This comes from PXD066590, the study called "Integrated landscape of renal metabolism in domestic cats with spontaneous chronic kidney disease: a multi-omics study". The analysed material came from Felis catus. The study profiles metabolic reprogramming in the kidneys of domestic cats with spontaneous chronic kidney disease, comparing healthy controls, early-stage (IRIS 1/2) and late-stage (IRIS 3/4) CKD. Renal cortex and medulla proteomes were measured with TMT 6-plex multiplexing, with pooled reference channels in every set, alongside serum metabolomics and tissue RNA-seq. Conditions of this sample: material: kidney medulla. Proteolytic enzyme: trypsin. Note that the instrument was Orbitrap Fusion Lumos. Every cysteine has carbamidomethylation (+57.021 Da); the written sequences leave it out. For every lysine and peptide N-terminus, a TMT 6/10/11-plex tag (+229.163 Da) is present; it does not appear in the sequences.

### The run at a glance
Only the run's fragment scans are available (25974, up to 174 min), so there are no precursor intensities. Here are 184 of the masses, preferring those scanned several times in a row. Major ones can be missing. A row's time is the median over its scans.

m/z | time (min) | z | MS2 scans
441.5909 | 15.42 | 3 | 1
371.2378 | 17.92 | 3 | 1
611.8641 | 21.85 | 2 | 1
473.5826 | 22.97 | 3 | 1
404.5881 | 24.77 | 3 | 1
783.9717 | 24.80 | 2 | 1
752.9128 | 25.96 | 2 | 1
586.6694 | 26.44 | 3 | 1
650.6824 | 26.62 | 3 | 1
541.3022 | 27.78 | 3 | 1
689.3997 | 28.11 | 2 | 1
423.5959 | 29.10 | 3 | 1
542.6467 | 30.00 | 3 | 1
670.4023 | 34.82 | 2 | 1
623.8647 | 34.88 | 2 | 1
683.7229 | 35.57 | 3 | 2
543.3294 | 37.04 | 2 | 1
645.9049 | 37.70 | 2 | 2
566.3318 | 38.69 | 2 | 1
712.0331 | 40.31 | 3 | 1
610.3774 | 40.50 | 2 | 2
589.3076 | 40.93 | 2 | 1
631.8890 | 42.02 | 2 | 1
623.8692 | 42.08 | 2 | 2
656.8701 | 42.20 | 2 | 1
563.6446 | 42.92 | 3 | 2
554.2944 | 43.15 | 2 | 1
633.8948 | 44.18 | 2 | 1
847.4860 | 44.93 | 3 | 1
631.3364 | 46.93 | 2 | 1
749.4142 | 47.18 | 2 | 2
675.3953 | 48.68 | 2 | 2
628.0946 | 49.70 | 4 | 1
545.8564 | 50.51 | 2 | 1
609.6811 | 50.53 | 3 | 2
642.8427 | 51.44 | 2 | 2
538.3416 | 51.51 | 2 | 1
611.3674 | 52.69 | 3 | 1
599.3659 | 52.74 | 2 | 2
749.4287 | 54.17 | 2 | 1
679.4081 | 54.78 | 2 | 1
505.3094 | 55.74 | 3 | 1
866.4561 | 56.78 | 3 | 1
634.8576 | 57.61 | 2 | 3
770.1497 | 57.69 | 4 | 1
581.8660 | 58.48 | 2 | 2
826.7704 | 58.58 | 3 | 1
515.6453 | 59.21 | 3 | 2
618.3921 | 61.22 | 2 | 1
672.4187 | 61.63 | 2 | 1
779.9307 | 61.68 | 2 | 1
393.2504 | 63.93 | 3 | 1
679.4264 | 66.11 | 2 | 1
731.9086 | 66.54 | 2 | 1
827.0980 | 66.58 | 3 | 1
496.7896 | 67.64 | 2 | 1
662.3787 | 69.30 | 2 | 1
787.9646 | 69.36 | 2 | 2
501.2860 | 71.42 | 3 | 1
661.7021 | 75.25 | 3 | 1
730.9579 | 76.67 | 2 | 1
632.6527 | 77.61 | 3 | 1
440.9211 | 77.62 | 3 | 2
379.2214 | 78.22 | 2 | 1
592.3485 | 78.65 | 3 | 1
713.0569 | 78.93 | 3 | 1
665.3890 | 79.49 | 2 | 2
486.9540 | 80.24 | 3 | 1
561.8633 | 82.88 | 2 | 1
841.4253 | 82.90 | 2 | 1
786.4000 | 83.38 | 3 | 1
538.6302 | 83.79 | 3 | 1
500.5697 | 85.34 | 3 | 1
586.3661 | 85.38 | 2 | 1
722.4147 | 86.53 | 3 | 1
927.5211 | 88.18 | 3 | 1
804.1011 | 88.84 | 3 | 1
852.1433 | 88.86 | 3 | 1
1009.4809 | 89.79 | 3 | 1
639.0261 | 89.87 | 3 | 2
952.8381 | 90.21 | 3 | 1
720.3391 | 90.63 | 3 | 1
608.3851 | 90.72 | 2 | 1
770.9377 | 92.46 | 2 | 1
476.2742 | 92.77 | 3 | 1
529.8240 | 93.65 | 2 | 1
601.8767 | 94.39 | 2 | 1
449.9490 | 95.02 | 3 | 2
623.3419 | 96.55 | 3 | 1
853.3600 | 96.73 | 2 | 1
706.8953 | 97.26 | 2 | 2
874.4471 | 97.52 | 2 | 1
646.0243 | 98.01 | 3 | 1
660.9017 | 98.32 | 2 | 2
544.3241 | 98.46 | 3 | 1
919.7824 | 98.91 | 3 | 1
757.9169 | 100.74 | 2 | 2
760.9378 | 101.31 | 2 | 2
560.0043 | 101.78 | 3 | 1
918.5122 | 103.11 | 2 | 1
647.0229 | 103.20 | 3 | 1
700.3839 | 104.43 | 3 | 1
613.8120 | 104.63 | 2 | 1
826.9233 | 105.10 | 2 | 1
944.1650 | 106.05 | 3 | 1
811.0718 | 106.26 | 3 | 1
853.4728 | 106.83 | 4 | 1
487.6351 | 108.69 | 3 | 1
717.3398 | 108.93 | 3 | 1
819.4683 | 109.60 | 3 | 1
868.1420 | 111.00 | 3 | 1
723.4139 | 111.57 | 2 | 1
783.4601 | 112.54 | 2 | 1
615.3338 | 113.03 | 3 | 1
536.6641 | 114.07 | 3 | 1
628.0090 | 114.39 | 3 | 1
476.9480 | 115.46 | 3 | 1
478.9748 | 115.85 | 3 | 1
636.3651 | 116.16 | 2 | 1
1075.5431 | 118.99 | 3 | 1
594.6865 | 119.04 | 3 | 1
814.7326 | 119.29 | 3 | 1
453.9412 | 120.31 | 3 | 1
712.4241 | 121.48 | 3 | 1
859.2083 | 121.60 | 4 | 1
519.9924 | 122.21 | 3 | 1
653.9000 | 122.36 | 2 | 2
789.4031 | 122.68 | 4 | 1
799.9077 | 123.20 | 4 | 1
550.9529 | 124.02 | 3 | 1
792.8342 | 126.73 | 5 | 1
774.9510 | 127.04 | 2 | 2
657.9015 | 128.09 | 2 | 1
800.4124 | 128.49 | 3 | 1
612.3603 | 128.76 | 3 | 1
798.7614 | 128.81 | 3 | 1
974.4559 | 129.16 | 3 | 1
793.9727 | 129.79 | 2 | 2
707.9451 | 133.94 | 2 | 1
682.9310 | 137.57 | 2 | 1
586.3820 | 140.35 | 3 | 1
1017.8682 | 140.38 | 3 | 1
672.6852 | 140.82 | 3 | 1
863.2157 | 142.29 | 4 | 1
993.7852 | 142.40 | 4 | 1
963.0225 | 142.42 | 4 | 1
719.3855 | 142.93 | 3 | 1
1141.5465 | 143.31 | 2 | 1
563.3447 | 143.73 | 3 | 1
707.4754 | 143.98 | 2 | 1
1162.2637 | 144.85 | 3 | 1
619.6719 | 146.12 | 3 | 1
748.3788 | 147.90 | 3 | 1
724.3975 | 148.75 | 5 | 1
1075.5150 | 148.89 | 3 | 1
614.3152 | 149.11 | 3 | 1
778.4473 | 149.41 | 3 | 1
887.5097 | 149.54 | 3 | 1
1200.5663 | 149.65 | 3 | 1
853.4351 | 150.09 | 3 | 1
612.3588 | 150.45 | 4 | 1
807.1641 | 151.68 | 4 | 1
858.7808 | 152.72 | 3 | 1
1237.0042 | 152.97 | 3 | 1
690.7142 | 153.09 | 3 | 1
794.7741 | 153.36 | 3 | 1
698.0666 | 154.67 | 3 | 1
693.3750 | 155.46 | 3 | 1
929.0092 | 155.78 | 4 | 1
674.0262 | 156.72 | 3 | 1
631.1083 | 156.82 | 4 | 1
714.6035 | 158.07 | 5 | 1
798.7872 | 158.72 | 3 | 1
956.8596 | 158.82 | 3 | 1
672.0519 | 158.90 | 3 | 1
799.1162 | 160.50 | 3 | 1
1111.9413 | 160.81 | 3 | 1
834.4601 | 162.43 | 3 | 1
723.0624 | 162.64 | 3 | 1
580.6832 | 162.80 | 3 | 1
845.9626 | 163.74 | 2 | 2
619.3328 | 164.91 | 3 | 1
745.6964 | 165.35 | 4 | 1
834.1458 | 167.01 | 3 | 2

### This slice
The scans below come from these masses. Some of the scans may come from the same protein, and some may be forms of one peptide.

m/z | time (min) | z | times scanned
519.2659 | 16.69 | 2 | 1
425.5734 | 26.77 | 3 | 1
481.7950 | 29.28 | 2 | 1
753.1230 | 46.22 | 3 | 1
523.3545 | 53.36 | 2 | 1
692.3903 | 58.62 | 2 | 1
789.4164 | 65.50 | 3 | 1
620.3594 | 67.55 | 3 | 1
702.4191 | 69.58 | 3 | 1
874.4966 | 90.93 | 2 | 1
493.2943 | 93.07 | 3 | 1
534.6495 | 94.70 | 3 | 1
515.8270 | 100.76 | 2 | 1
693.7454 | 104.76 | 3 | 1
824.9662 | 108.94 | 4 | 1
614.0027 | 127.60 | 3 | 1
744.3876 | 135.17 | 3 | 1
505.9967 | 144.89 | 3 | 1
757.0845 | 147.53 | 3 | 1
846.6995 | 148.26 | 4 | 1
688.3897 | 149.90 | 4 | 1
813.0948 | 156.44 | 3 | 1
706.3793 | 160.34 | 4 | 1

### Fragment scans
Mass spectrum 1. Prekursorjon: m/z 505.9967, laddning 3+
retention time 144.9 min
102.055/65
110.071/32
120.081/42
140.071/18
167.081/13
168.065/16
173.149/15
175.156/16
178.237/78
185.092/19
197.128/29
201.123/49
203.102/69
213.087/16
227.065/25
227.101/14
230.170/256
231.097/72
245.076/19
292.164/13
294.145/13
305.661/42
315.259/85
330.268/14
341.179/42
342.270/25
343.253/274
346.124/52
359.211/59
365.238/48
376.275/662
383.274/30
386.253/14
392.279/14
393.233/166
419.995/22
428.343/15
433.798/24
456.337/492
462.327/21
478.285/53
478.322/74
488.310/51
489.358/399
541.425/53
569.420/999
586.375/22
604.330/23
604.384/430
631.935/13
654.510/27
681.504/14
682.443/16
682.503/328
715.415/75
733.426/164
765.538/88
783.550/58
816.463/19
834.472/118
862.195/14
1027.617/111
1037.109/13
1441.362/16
Assignments:
376.275  y1 +K
489.358  y2 +L
604.384  y3 +D
733.426  y4 +E
834.472  y5 +T
343.253  b1 +I
456.337  b2 +L
569.420  b3 +L
682.503  b4 +I
783.550  b5 +T
1027.617  b7 +ED
586.375  y3-H2O
715.415  y4-H2O
816.463  y5-H2O
765.538  b5-H2O
315.259  a1
428.343  a2
541.425  a3
654.510  a4
203.102  int(TE-CO)
213.087  int(TE-H2O)
227.065  int(ED-H2O)
231.097  int(TE)
245.076  int(ED)
346.124  int(TED)
102.055  immonium E
230.170  cleaved tag
Ranked matches: {"ILLITEDLK": "confident, 99%"}
Source protein: Peptidyl-prolyl cis-trans isomerase D (PPID, G3XEW7)

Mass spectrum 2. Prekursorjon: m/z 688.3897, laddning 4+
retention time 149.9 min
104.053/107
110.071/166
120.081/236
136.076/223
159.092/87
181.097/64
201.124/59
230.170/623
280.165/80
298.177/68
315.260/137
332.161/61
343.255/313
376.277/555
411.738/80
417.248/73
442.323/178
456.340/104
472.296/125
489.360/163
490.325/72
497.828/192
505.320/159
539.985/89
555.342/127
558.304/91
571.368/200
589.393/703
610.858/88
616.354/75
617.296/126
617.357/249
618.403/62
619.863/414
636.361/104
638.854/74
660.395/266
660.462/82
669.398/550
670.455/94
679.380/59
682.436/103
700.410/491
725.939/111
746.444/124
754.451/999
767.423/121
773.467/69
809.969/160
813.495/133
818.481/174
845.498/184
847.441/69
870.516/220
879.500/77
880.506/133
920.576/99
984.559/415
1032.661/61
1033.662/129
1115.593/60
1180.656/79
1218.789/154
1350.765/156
Assignments:
376.277  y1 +K
490.325  y2 +N
497.828  y4^2 +FK
555.342  y5^2 +D
619.863  y6^2 +E
669.398  y7^2 +V
725.939  y8^2 +L
754.451  y9^2 +G
818.481  y10^2 +Q
343.255  b1 +L
472.296  b2 +E
571.368  b3 +V
700.410  b4 +E
813.495  b5 +L
870.516  b6 +G
984.559  b7 +N
1115.593  b8 +M
610.858  y6-H2O^2
660.395  y7-H2O^2
809.969  y10-NH3^2
315.260  a1
104.053  immonium M
120.081  immonium F
230.170  cleaved tag
Ranked matches: {"LEVELGNMQGLVEDFKNK": "confident, 99%"}
Source protein: Keratin, type II cytoskeletal 8 (KRT8, A0ABI8AMH6) (or a close relative)

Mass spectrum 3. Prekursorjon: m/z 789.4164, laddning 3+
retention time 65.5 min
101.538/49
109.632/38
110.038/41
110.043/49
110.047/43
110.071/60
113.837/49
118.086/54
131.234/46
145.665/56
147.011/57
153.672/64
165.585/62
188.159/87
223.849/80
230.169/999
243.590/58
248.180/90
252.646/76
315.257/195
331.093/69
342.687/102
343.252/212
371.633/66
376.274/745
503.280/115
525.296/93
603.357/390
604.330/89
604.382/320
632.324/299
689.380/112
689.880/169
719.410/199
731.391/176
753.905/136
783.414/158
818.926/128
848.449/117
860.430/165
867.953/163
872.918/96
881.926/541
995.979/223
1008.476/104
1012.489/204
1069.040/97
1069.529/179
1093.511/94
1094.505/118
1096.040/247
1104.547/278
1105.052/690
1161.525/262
Assignments:
376.274  y1 +K
604.382  y3 +ID
719.410  y4 +D
848.449  y5 +E
603.357  y6^2 +K
689.380  y8^2 +GD
753.905  y9^2 +E
867.953  y11^2 +VE
1012.489  y13^2 +CE
343.252  b1 +L
503.280  b2 +C
632.324  b3 +E
731.391  b4 +V
860.430  b5 +E
1161.525  b8 +EGD
881.926  b11^2 +KED
995.979  b13^2 +ID
872.918  b11-H2O^2
315.257  a1
604.330  a3
783.414  p-H2O^3
230.169  cleaved tag
689.880  y8^2 M+1
Ranked matches: {"LCEVEEGDKEDIDK": "confident, 99%"}
Source protein: Aldehyde dehydrogenase domain-containing protein (ALDH1A1, A0ABI7Y9T4)

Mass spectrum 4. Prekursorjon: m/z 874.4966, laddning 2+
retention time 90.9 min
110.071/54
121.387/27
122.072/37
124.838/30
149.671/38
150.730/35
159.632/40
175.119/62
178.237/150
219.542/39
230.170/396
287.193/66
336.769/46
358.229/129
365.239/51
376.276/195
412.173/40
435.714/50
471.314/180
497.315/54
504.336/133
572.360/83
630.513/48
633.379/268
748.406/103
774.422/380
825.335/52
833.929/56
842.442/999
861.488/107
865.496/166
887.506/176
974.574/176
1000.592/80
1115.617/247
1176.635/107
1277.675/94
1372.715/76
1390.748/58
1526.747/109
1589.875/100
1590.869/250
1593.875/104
Assignments:
376.276  y1 +K
504.336  y2 +Q
633.379  y3 +E
748.406  y4 +D
861.488  y5 +I
974.574  y6 +I
1176.635  y8 +SD
1277.675  y9 +T
287.193  b1 +G
358.229  b2 +A
471.314  b3 +L
572.360  b4 +T
774.422  b6 +SD
887.506  b7 +I
1000.592  b8 +I
1115.617  b9 +D
1372.715  b11 +EQ
865.496  p-H2O^2
230.170  cleaved tag
Ranked matches: {"GALTSDIIDEQK": "confident, 99%"}
Source protein: N-ribosyldihydronicotinamide:quinone dehydrogenase 2 (NQO2, A0ABI7XSZ0)

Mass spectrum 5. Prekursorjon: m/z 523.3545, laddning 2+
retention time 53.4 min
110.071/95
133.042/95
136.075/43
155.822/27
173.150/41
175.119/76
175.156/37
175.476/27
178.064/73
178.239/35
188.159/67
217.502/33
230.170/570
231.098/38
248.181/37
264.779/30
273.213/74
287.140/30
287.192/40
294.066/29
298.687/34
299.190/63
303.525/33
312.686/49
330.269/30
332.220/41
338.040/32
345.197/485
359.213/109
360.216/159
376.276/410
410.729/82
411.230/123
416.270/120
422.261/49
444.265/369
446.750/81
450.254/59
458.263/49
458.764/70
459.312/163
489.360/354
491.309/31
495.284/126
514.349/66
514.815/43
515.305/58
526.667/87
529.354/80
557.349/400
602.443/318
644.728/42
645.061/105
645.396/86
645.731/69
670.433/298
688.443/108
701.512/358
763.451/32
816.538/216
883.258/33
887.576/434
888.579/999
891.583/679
Assignments: none
Ranked matches: unidentified

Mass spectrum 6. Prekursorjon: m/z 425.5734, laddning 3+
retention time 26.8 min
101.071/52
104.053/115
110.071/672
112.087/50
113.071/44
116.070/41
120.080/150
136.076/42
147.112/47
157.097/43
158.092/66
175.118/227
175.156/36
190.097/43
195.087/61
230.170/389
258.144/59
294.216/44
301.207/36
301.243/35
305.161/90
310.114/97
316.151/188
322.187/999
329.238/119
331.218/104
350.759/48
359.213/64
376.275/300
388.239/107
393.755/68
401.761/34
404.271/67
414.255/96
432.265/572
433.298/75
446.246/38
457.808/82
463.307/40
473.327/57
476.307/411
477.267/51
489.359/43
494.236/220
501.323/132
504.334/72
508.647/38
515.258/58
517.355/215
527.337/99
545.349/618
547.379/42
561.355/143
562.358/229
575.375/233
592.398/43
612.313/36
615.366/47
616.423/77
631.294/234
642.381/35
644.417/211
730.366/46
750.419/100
Assignments:
175.118  y1 +R
322.187  y2 +F
494.236  y4 +GD
631.294  y5 +H
316.151  y5^2
730.366  y6 +V
331.218  b1 +T
432.265  b2 +T
545.349  b3 +L
644.417  b4 +V
477.267  b7^2 +HGD
158.092  y1-NH3
305.161  y2-NH3
414.255  b2-H2O
527.337  b3-H2O
404.271  a2
517.355  a3
616.423  a4
195.087  int(HG)
310.114  int(HGD)
110.071  immonium H
112.087  immonium R-NH3
120.080  immonium F
230.170  cleaved tag
Ranked matches: {"TTLVHGDFR": "confident, 99%"}
Source protein: Aminoglycoside phosphotransferase domain-containing protein (ACAD10, A0ABI8ACX2)

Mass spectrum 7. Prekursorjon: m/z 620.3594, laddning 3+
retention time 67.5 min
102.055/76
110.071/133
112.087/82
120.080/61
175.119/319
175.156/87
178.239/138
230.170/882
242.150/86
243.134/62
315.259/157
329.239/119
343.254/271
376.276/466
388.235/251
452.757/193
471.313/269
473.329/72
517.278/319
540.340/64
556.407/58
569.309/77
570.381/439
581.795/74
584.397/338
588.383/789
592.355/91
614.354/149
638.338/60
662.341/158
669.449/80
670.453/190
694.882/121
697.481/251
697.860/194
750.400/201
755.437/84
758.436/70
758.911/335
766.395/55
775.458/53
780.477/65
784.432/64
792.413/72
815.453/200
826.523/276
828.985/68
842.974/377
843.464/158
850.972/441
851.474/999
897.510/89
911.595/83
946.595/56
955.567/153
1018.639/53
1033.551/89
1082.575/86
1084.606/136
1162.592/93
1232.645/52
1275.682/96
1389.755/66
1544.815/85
Assignments:
175.119  y1 +R
775.458  y4 +NKE
388.235  y4^2
452.757  y5^2 +E
1033.551  y6 +E
517.278  y6^2
1162.592  y7 +E
581.795  y7^2
1275.682  y8 +L
638.338  y8^2
694.882  y9^2 +L
758.911  y10^2 +Q
343.254  b1 +L
471.313  b2 +Q
584.397  b3 +L
697.481  b4 +L
826.523  b5 +E
955.567  b6 +E
1084.606  b7 +E
842.974  b10^2 +NKE
758.436  y4-NH3
750.400  y10-NH3^2
315.259  a1
556.407  a3
614.354  p-H2O^3
102.055  immonium E
112.087  immonium R-NH3
230.170  cleaved tag
Ranked matches: {"LQLLEEENKER": "confident, 99%"}
Source protein: Mitochondrial fission factor (MFF, A0ABI7ZZE7)

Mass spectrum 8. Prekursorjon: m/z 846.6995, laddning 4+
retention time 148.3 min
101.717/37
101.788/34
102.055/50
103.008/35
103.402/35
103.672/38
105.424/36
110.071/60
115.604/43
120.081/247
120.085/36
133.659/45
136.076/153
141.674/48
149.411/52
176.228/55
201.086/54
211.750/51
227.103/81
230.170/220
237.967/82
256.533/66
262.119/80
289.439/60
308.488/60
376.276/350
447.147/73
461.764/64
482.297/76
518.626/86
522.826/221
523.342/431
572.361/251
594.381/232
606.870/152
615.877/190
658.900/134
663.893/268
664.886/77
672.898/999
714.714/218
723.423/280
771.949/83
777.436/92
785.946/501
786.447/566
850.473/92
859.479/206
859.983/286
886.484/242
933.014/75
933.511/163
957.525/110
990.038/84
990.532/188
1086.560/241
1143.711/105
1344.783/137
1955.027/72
Assignments:
376.276  y1 +K
523.342  y2 +F
594.381  y3 +A
723.423  y4 +E
886.484  y5 +Y
957.525  y6 +A
1086.560  y7 +E
522.826  b6^2
1143.711  b7 +V
572.361  b7^2
615.877  b8^2 +S
1344.783  b9 +N
672.898  b9^2
785.946  b11^2 +PE
859.479  b12^2 +F
933.014  b13^2 +F
990.038  b14^2 +N
606.870  b8-H2O^2
663.893  b9-H2O^2
777.436  b11-NH3^2
850.473  b12-H2O^2
201.086  int(EA)
227.103  int(PE)
262.119  int(FN)
102.055  immonium E
120.081  immonium F
136.076  immonium Y
230.170  cleaved tag
786.447  b11^2 M+1
859.983  b12^2 M+1
933.511  b13^2 M+1
990.532  b14^2 M+1
Ranked matches: {"KDITGAVSNPEFFNYGVEAYEAFK": "confident, 99%"}
Source protein: N-ribosyldihydronicotinamide:quinone dehydrogenase 2 (NQO2, A0ABI7XSZ0)

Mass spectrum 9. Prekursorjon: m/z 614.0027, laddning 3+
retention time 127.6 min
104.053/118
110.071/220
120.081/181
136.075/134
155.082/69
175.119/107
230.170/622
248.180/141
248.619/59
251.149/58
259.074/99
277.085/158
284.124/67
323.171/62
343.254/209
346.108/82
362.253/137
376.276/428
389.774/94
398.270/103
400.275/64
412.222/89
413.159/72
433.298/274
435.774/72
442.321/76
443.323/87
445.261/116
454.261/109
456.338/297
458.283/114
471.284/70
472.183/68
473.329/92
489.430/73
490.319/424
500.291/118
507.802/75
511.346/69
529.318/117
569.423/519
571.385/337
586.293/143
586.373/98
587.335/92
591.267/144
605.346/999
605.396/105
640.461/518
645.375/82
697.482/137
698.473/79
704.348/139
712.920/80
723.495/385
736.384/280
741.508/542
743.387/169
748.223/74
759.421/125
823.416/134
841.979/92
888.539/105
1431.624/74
Assignments:
376.276  y1 +K
433.298  y2 +G
490.319  y3 +G
605.346  y4 +N[+0.9840]
736.384  y5 +M
823.416  y6 +S
343.254  b1 +L
456.338  b2 +L
569.423  b3 +L
640.461  b4 +A
741.508  b5 +T
888.539  b6 +M[+15.9949]
587.335  y4-H2O
723.495  b5-H2O
259.074  int(M[+15.9949]E-H2O)
277.085  int(M[+15.9949]E)
104.053  immonium M
230.170  cleaved tag
Ranked matches: {"LLLATM[+15.9949]ESMN[+0.9840]GGK": "confident, 99%"}
Source protein: Aldehyde dehydrogenase domain-containing protein (ALDH1A1, A0ABI7Y9T4)

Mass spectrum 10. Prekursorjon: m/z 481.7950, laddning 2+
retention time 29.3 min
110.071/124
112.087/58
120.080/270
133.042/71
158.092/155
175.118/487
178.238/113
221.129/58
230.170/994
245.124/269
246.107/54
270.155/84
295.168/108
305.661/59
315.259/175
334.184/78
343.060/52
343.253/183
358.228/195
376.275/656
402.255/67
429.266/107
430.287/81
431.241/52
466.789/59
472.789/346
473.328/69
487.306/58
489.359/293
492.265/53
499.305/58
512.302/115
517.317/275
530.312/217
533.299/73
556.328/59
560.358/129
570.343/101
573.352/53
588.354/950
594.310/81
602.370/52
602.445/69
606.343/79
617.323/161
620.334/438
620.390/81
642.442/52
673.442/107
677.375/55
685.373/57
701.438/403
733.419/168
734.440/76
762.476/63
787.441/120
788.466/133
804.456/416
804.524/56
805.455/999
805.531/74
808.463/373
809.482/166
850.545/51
Assignments:
175.118  y1 +R
533.299  y5
620.334  y6 +S
343.253  b1 +I
430.287  b2 +S
517.317  b3 +S
588.354  b4 +A
701.438  b5 +L
788.466  b6 +S
158.092  y1-NH3
245.124  y2-NH3
499.305  b3-H2O
570.343  b4-H2O
315.259  a1
560.358  a4
673.442  a5
472.789  p-H2O^2
246.107  int(SSA)
112.087  immonium R-NH3
230.170  cleaved tag
Ranked matches: {"ISSALSR": "leaning, 80%"}
Source protein: Keratin, type II cytoskeletal 8 (KRT8, A0ABI8AMH6) (or a close relative), if the peptide is right

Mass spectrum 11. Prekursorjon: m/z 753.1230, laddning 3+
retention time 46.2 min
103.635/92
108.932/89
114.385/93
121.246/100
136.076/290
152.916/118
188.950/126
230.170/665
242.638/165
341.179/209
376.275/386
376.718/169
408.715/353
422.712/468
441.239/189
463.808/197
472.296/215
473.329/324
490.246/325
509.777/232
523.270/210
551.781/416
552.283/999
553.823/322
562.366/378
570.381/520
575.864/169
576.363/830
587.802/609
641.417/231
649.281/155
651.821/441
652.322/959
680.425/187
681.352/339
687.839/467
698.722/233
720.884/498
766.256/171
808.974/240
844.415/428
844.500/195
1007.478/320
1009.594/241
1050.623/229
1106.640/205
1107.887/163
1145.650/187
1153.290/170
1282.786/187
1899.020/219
Assignments:
376.275  y1 +K
473.329  y2 +P
570.381  y3 +P
641.417  y4 +A
1009.594  y8
1106.640  y9 +P
553.823  y9^2
472.296  b2 +LE
463.808  b4^2 +PK
576.363  b6^2 +PQ
808.974  b11^2
844.500  b12^2 +A
680.425  int(PKPQ)
230.170  cleaved tag
Ranked matches: {"LEPKPQPPAAEAPPK": "confident, 99%"}
Source protein: Septin-type G domain-containing protein (SEPTIN9, A0ABI8A1R4)

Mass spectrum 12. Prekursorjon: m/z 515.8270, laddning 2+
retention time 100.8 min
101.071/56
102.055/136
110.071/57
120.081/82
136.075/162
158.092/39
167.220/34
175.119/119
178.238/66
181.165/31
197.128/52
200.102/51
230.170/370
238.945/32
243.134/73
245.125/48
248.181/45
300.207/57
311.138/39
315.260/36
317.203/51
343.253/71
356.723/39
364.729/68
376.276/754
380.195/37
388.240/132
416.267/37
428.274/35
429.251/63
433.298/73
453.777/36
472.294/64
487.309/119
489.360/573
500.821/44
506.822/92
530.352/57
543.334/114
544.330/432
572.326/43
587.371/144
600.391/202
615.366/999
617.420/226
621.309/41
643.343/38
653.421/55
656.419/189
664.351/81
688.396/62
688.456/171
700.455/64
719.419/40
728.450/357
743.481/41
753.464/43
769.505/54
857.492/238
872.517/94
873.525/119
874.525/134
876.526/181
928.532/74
Assignments:
175.119  y1 +R
688.396  y6
343.253  b1 +L
472.294  b2 +E
543.334  b3 +A
656.419  b4 +L
769.505  b5 +L
158.092  y1-NH3
245.125  y2-NH3
315.260  a1
506.822  p-H2O^2
102.055  immonium E
230.170  cleaved tag
Ranked matches: {"LEALLSR": "fairly confident, 90%"}
Source protein: 5-oxoprolinase, ATP-hydrolysing (OPLAH, A0ABI7VT47)

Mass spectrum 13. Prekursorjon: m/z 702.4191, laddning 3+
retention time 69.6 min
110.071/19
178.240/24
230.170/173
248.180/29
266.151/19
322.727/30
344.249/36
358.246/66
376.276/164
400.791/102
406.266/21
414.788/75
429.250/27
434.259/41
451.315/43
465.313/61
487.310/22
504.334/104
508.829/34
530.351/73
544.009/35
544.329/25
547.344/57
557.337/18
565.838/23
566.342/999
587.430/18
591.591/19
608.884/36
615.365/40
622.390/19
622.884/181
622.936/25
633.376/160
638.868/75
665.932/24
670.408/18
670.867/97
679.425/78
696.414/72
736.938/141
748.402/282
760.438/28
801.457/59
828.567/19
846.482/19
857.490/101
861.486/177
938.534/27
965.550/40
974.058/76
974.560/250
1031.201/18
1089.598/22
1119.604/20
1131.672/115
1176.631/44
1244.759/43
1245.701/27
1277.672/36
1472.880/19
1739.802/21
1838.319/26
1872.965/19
Relative to scan 4, this peptide measures about 357.26 Da heavier. The peaks in common include that scan's y1, y2, y3, y4, y5, y8 and y9. Shifted by that mass: that scan's b3 to 828.567 (b4 here), b6 to 1131.672 (b7 here), b7 to 1244.759 (b8 here), b9 to 1472.880 (b10 here).
Assignments:
376.276  y1 +K
504.334  y2 +Q
633.376  y3 +E
748.402  y4 +D
861.486  y5 +I
1089.598  y7 +DI
1176.631  y8 +S
1277.672  y9 +T
587.430  b1 +K
322.727  b2^2 +G
358.246  b3^2 +A
828.567  b4 +L
414.788  b4^2
465.313  b5^2 +T
508.829  b6^2 +S
1131.672  b7 +D
566.342  b7^2
1244.759  b8 +I
622.884  b8^2
679.425  b9^2 +I
1472.880  b10 +D
736.938  b10^2
801.457  b11^2 +E
487.310  y2-NH3
615.365  y3-H2O
557.337  b7-H2O^2
696.414  p-H2O^3
230.170  cleaved tag
Ranked matches: {"KGALTSDIIDEQK": "confident, 99%"}
Source protein: N-ribosyldihydronicotinamide:quinone dehydrogenase 2 (NQO2, A0ABI7XSZ0)

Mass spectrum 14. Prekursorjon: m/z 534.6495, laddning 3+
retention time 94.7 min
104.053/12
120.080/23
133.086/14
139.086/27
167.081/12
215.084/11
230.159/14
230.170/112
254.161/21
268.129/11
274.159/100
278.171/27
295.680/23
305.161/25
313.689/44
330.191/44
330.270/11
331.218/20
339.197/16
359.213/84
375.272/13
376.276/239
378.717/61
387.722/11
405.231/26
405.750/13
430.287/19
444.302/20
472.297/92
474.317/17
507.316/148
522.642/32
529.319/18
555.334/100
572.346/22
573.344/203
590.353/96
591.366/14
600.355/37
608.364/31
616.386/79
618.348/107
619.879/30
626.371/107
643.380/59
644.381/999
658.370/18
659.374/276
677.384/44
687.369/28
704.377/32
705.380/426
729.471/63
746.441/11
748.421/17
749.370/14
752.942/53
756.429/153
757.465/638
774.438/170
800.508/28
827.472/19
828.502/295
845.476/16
Assignments:
376.276  y1 +K
472.297  y6^2
359.213  b1 +E
572.346  b3 +GR
659.374  b4 +S
330.191  b4^2
756.429  b5 +P
378.717  b5^2
827.472  b6 +A
405.231  b6-H2O^2
331.218  a1
Ranked matches: {"EGRSPAGRWK": "doubtful, 30%"}
Source protein: Glypican-1 (GPC1, A0ABI7X5V4), if the peptide is right

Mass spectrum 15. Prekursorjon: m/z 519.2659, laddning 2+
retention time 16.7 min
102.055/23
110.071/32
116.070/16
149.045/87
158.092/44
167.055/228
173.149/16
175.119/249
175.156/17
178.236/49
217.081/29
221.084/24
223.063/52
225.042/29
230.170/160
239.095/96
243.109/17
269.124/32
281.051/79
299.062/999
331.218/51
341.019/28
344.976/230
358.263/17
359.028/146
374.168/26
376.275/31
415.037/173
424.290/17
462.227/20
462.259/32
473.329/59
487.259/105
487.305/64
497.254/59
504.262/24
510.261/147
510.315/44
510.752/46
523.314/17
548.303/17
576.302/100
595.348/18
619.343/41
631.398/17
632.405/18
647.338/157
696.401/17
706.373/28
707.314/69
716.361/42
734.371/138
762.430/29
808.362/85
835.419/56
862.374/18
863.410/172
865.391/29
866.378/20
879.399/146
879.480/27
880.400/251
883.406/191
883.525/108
Assignments:
175.119  y1 +R
462.227  y4 +ASE
707.314  y6 +MN
331.218  b1 +T
462.259  b2 +M
576.302  b3 +N
647.338  b4 +A
734.371  b5 +S
863.410  b6 +E
158.092  y1-NH3
374.168  y3-NH3
716.361  b5-H2O
548.303  a3
619.343  a4
706.373  a5
835.419  a6
510.261  p-H2O^2
510.752  p-NH3^2
102.055  immonium E
230.170  cleaved tag
Ranked matches: {"TMNASER": "confident, 98%"}
Source protein: Aldehyde dehydrogenase domain-containing protein (ALDH1A1, A0ABI7Y9T4)

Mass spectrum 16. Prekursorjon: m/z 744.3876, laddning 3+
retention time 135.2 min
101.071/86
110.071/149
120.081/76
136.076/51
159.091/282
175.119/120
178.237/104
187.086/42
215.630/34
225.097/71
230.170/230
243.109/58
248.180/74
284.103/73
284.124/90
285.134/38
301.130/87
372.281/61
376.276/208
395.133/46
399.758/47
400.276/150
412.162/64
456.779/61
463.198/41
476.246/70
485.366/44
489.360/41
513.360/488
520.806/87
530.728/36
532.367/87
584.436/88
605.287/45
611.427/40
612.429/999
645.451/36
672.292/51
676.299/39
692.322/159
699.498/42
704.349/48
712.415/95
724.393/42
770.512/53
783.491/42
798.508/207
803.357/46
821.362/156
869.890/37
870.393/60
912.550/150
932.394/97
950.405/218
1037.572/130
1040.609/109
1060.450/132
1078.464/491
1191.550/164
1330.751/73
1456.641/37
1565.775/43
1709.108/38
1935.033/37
Assignments:
175.119  y1 +R
476.246  y4 +ETA
605.287  y5 +E
692.322  y6 +S
821.362  y7 +E
950.405  y8 +E
1078.464  y9 +Q
1191.550  y10 +I
400.276  b2 +GL
513.360  b3 +L
612.429  b4 +V
798.508  b5 +W
912.550  b6 +N
1040.609  b7 +Q
803.357  y7-H2O
932.394  y8-H2O
1060.450  y9-H2O
530.728  y9-H2O^2
372.281  a2
485.366  a3
584.436  a4
770.512  a5
243.109  int(NQ)
301.130  int(WN)
101.071  immonium Q
159.091  immonium W
230.170  cleaved tag
Ranked matches: {"GLLVWNQIQEESEETAR": "confident, 99%"}
Source protein: Solute carrier family 23 member 1-like (LOC102900083, A0ABI7WHL7)

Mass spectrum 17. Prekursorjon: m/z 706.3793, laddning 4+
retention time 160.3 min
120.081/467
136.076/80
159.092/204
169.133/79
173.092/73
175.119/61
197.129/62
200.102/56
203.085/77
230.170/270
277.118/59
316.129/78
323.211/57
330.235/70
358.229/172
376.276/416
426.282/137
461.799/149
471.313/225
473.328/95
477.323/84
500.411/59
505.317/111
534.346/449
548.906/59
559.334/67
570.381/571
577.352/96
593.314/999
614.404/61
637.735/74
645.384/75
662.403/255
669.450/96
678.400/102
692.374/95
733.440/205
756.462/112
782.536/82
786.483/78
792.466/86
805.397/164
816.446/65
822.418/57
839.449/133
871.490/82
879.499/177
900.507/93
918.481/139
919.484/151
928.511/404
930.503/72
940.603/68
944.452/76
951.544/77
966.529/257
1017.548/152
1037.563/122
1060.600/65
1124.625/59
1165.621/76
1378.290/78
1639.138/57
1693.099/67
Assignments:
376.276  y1 +K
477.323  y2 +T
534.346  y3 +G
662.403  y4 +Q
733.440  y5 +A
951.544  y7 +AF
358.229  b1 +Q
471.313  b2 +I
570.381  b3 +V
756.462  b4 +W
871.490  b5 +N[+0.9840]
928.511  b6 +G
1124.625  b8 +PV
330.235  a1
169.133  int(PV-CO)
197.129  int(PV)
200.102  int(AQ)
277.118  int(FE)
316.129  int(EW)
120.081  immonium F
159.092  immonium W
230.170  cleaved tag
Ranked matches: {"QIVWN[+0.9840]GPVGVFEWEAFAQGTK": "confident, 99%"}
Source protein: Phosphoglycerate kinase (PGK1, A0ABI7VS79)

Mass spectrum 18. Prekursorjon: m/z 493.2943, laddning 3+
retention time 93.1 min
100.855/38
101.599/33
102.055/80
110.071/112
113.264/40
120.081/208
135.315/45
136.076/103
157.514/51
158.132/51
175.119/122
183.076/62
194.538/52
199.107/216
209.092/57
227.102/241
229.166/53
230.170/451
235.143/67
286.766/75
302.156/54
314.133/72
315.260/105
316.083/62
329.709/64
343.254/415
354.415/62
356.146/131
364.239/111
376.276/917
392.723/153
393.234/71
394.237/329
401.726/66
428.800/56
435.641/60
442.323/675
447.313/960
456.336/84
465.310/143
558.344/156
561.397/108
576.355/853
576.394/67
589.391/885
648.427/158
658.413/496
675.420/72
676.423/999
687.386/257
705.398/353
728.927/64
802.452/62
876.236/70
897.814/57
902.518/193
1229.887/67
Assignments:
376.276  y1 +K
447.313  y2 +A
576.355  y3 +E
705.398  y4 +E
802.452  y5 +P
401.726  y5^2
343.254  b1 +I
442.323  b2 +V
589.391  b3 +F
676.423  b4 +S
902.518  b6 +PE
558.344  y3-H2O
687.386  y4-H2O
392.723  y5-H2O^2
658.413  b4-H2O
315.260  a1
561.397  a3
648.427  a4
199.107  int(PE-CO)
209.092  int(PE-H2O)
227.102  int(PE)
314.133  int(SPE)
356.146  int(PEE)
102.055  immonium E
120.081  immonium F
230.170  cleaved tag
Ranked matches: {"IVFSPEEAK": "confident, 99%"}
Source protein: Succinate--CoA ligase [ADP-forming] subunit beta, mitochondrial (SUCLA2, A0ABI7ZC75)

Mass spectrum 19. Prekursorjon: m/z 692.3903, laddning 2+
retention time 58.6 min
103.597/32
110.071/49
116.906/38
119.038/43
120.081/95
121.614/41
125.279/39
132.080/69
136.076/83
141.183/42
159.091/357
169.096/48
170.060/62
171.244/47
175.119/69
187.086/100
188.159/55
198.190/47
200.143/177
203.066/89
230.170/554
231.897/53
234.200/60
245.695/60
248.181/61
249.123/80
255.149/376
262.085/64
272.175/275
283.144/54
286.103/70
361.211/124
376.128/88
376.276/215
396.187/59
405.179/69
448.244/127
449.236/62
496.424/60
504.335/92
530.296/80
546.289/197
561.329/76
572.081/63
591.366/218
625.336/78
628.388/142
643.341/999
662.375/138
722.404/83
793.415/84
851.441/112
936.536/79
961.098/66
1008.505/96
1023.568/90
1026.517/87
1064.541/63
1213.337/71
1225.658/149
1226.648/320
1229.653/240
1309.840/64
Assignments:
376.276  y1 +K
504.335  y2 +Q
591.366  y3 +S
722.404  y4 +M
936.536  y6 +LT
1023.568  y7 +S
361.211  b1 +M
448.244  b2 +S
561.329  b3 +L
662.375  b4 +T
793.415  b5 +M
1008.505  b7 +SQ
230.170  cleaved tag
Ranked matches: {"MSLTMSQK": "confident, 99%"}
Source protein: NADH-ubiquinone oxidoreductase chain 5 (ND5, A0A5B8WG10)

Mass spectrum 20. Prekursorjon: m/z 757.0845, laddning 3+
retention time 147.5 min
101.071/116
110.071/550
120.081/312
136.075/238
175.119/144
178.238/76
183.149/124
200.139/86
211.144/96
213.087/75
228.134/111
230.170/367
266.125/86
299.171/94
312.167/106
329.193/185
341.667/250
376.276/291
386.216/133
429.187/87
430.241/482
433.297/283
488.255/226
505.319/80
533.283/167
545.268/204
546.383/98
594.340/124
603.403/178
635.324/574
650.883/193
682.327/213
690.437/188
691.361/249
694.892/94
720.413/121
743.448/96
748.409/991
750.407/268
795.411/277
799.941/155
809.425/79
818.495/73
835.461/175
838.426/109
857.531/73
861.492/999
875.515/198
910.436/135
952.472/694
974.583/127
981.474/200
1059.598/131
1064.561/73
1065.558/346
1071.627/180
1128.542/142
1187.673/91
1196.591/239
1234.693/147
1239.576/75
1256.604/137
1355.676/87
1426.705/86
Assignments:
376.276  y1 +K
433.297  y2 +G
546.383  y3 +L
603.403  y4 +G
690.437  y5 +S
818.495  y6 +Q
875.515  y7 +G
974.583  y8 +V
691.361  b4
838.426  b5 +F
952.472  b6 +N
1065.558  b7 +I
1196.591  b8 +M
1187.673  y10-NH3
594.340  y10-NH3^2
650.883  y11-NH3^2
228.134  int(GLG)
101.071  immonium Q
120.081  immonium F
230.170  cleaved tag
Ranked matches: {"QGFEFNIMVVGQSGLGK": "confident, 99%"}
Source protein: Septin-type G domain-containing protein (SEPTIN9, A0ABI8A1R4)

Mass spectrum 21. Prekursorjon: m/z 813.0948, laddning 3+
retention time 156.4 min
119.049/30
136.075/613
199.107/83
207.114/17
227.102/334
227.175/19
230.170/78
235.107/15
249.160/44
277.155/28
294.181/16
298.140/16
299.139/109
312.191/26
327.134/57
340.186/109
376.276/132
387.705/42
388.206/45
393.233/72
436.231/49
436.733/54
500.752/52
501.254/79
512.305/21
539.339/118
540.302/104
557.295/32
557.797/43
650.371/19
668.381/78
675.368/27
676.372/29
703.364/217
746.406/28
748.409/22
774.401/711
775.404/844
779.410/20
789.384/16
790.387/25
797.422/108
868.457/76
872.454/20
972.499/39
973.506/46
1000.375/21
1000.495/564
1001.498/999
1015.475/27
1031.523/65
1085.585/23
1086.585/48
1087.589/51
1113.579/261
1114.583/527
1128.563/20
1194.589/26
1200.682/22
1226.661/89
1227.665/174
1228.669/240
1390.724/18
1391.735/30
Assignments: none
Ranked matches: no peptide assigned

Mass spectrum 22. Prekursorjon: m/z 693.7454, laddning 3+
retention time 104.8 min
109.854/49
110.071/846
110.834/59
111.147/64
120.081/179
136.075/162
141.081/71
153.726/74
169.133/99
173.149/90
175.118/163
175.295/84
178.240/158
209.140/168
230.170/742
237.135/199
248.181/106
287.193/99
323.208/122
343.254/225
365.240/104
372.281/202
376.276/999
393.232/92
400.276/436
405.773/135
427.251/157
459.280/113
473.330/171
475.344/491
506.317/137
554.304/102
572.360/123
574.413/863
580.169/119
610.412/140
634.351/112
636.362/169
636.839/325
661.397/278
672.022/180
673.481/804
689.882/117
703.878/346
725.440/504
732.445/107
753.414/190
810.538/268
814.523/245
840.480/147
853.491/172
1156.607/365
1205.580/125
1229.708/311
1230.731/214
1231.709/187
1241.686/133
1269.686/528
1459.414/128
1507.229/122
Assignments:
376.276  y1 +K
475.344  y2 +V
574.413  y3 +V
673.481  y4 +V
810.538  y5 +H
405.773  y5^2
840.480  y13^2
287.193  b1 +G
400.276  b2 +I
610.412  b4 +PL
725.440  b5 +D
853.491  b6 +Q
1156.607  b9 +SSE
1269.686  b10 +L
703.878  b11^2 +H
753.414  b12^2 +V
372.281  a2
1241.686  a10
209.140  int(HV-CO)
237.135  int(HV)
110.071  immonium H
230.170  cleaved tag
Ranked matches: {"GIPLDQSSELHVVVK": "confident, 99%"}
Source protein: C2 domain-containing protein (DYSF, A0ABI7XT33)

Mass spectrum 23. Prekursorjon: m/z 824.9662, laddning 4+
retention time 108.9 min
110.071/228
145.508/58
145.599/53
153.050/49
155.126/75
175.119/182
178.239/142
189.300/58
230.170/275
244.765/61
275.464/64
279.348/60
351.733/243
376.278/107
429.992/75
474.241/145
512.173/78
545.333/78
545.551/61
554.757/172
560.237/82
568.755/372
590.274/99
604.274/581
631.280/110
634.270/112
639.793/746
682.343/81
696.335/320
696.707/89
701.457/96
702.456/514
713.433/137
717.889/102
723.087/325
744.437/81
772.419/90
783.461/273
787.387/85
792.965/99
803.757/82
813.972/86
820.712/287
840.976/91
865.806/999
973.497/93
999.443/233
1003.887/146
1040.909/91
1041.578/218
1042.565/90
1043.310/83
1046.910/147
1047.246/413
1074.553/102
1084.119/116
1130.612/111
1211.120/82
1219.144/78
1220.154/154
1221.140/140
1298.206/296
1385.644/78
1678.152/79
Assignments:
175.119  y1 +R
713.433  y7
783.461  y14^2
840.976  y15^2 +D
1084.119  y17^2 +KE
723.087  y17^3
1298.206  y21^2
865.806  y21^3
702.456  b2 +KD
351.733  b2^2
1130.612  b6
744.437  b7^2 +K
696.707  b12^3
772.419  b14^3 +NL
1003.887  b21^3
1041.578  b22^3 +L
820.712  p-NH3^4
230.170  cleaved tag
Ranked matches: {"KDPSEDKEDIENNLLRPTGVALR": "fairly confident, 90%"}
Source protein: C2 domain-containing protein (DYSF, A0ABI7XT33)

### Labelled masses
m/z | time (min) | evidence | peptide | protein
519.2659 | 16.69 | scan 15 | TMNASER | ALDH1A1
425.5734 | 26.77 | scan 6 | TTLVHGDFR | ACAD10
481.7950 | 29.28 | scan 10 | ISSALSR (uncertain) | KRT8 (or a close relative), if the peptide is right
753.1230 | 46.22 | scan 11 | LEPKPQPPAAEAPPK | SEPTIN9
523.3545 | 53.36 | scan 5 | not assigned | -
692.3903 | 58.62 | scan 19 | MSLTMSQK | ND5
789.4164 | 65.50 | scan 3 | LCEVEEGDKEDIDK | ALDH1A1
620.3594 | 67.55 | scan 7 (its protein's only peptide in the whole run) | LQLLEEENKER | MFF (rests on one peptide)
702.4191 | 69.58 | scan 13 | KGALTSDIIDEQK | NQO2
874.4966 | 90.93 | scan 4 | GALTSDIIDEQK | NQO2
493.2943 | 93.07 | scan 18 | IVFSPEEAK | SUCLA2
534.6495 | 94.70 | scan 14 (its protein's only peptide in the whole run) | EGRSPAGRWK (only a guess) | GPC1, if the peptide is right (rests on one peptide)
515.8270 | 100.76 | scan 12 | LEALLSR | OPLAH
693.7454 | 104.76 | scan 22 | GIPLDQSSELHVVVK | DYSF
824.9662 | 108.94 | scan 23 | KDPSEDKEDIENNLLRPTGVALR | DYSF
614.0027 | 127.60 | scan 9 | LLLATM[+15.9949]ESMN[+0.9840]GGK | ALDH1A1
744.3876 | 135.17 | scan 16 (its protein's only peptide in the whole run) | GLLVWNQIQEESEETAR | Solute carrier family 23 member 1-like (A0ABI7WHL7) (rests on one peptide)
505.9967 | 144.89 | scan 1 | ILLITEDLK | PPID
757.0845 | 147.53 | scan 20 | QGFEFNIMVVGQSGLGK | SEPTIN9
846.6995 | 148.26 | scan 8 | KDITGAVSNPEFFNYGVEAYEAFK | NQO2
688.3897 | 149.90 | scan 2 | LEVELGNMQGLVEDFKNK | KRT8 (or a close relative)
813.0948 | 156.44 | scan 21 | not assigned | -
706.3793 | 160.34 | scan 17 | QIVWN[+0.9840]GPVGVFEWEAFAQGTK | PGK1

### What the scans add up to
- Scans 3, 9 and 15: 3 peptides of Aldehyde dehydrogenase domain-containing protein (ALDH1A1, A0ABI7Y9T4). These scans cover residues 49-62, 79-85 and 101-113 of its 501 residues.
- Scans 4, 8 and 13: 3 peptides of N-ribosyldihydronicotinamide:quinone dehydrogenase 2 (NQO2, A0ABI7XSZ0). These scans cover residues 54-90 of its 231 residues.
- Scans 11 and 20: 2 peptides of Septin-type G domain-containing protein (SEPTIN9, A0ABI8A1R4). These scans cover residues 291-305 and 363-379 of its 652 residues.
- Scans 22 and 23: 2 peptides of C2 domain-containing protein (DYSF, A0ABI7XT33). These scans cover residues 57-71 and 389-411 of its 2121 residues.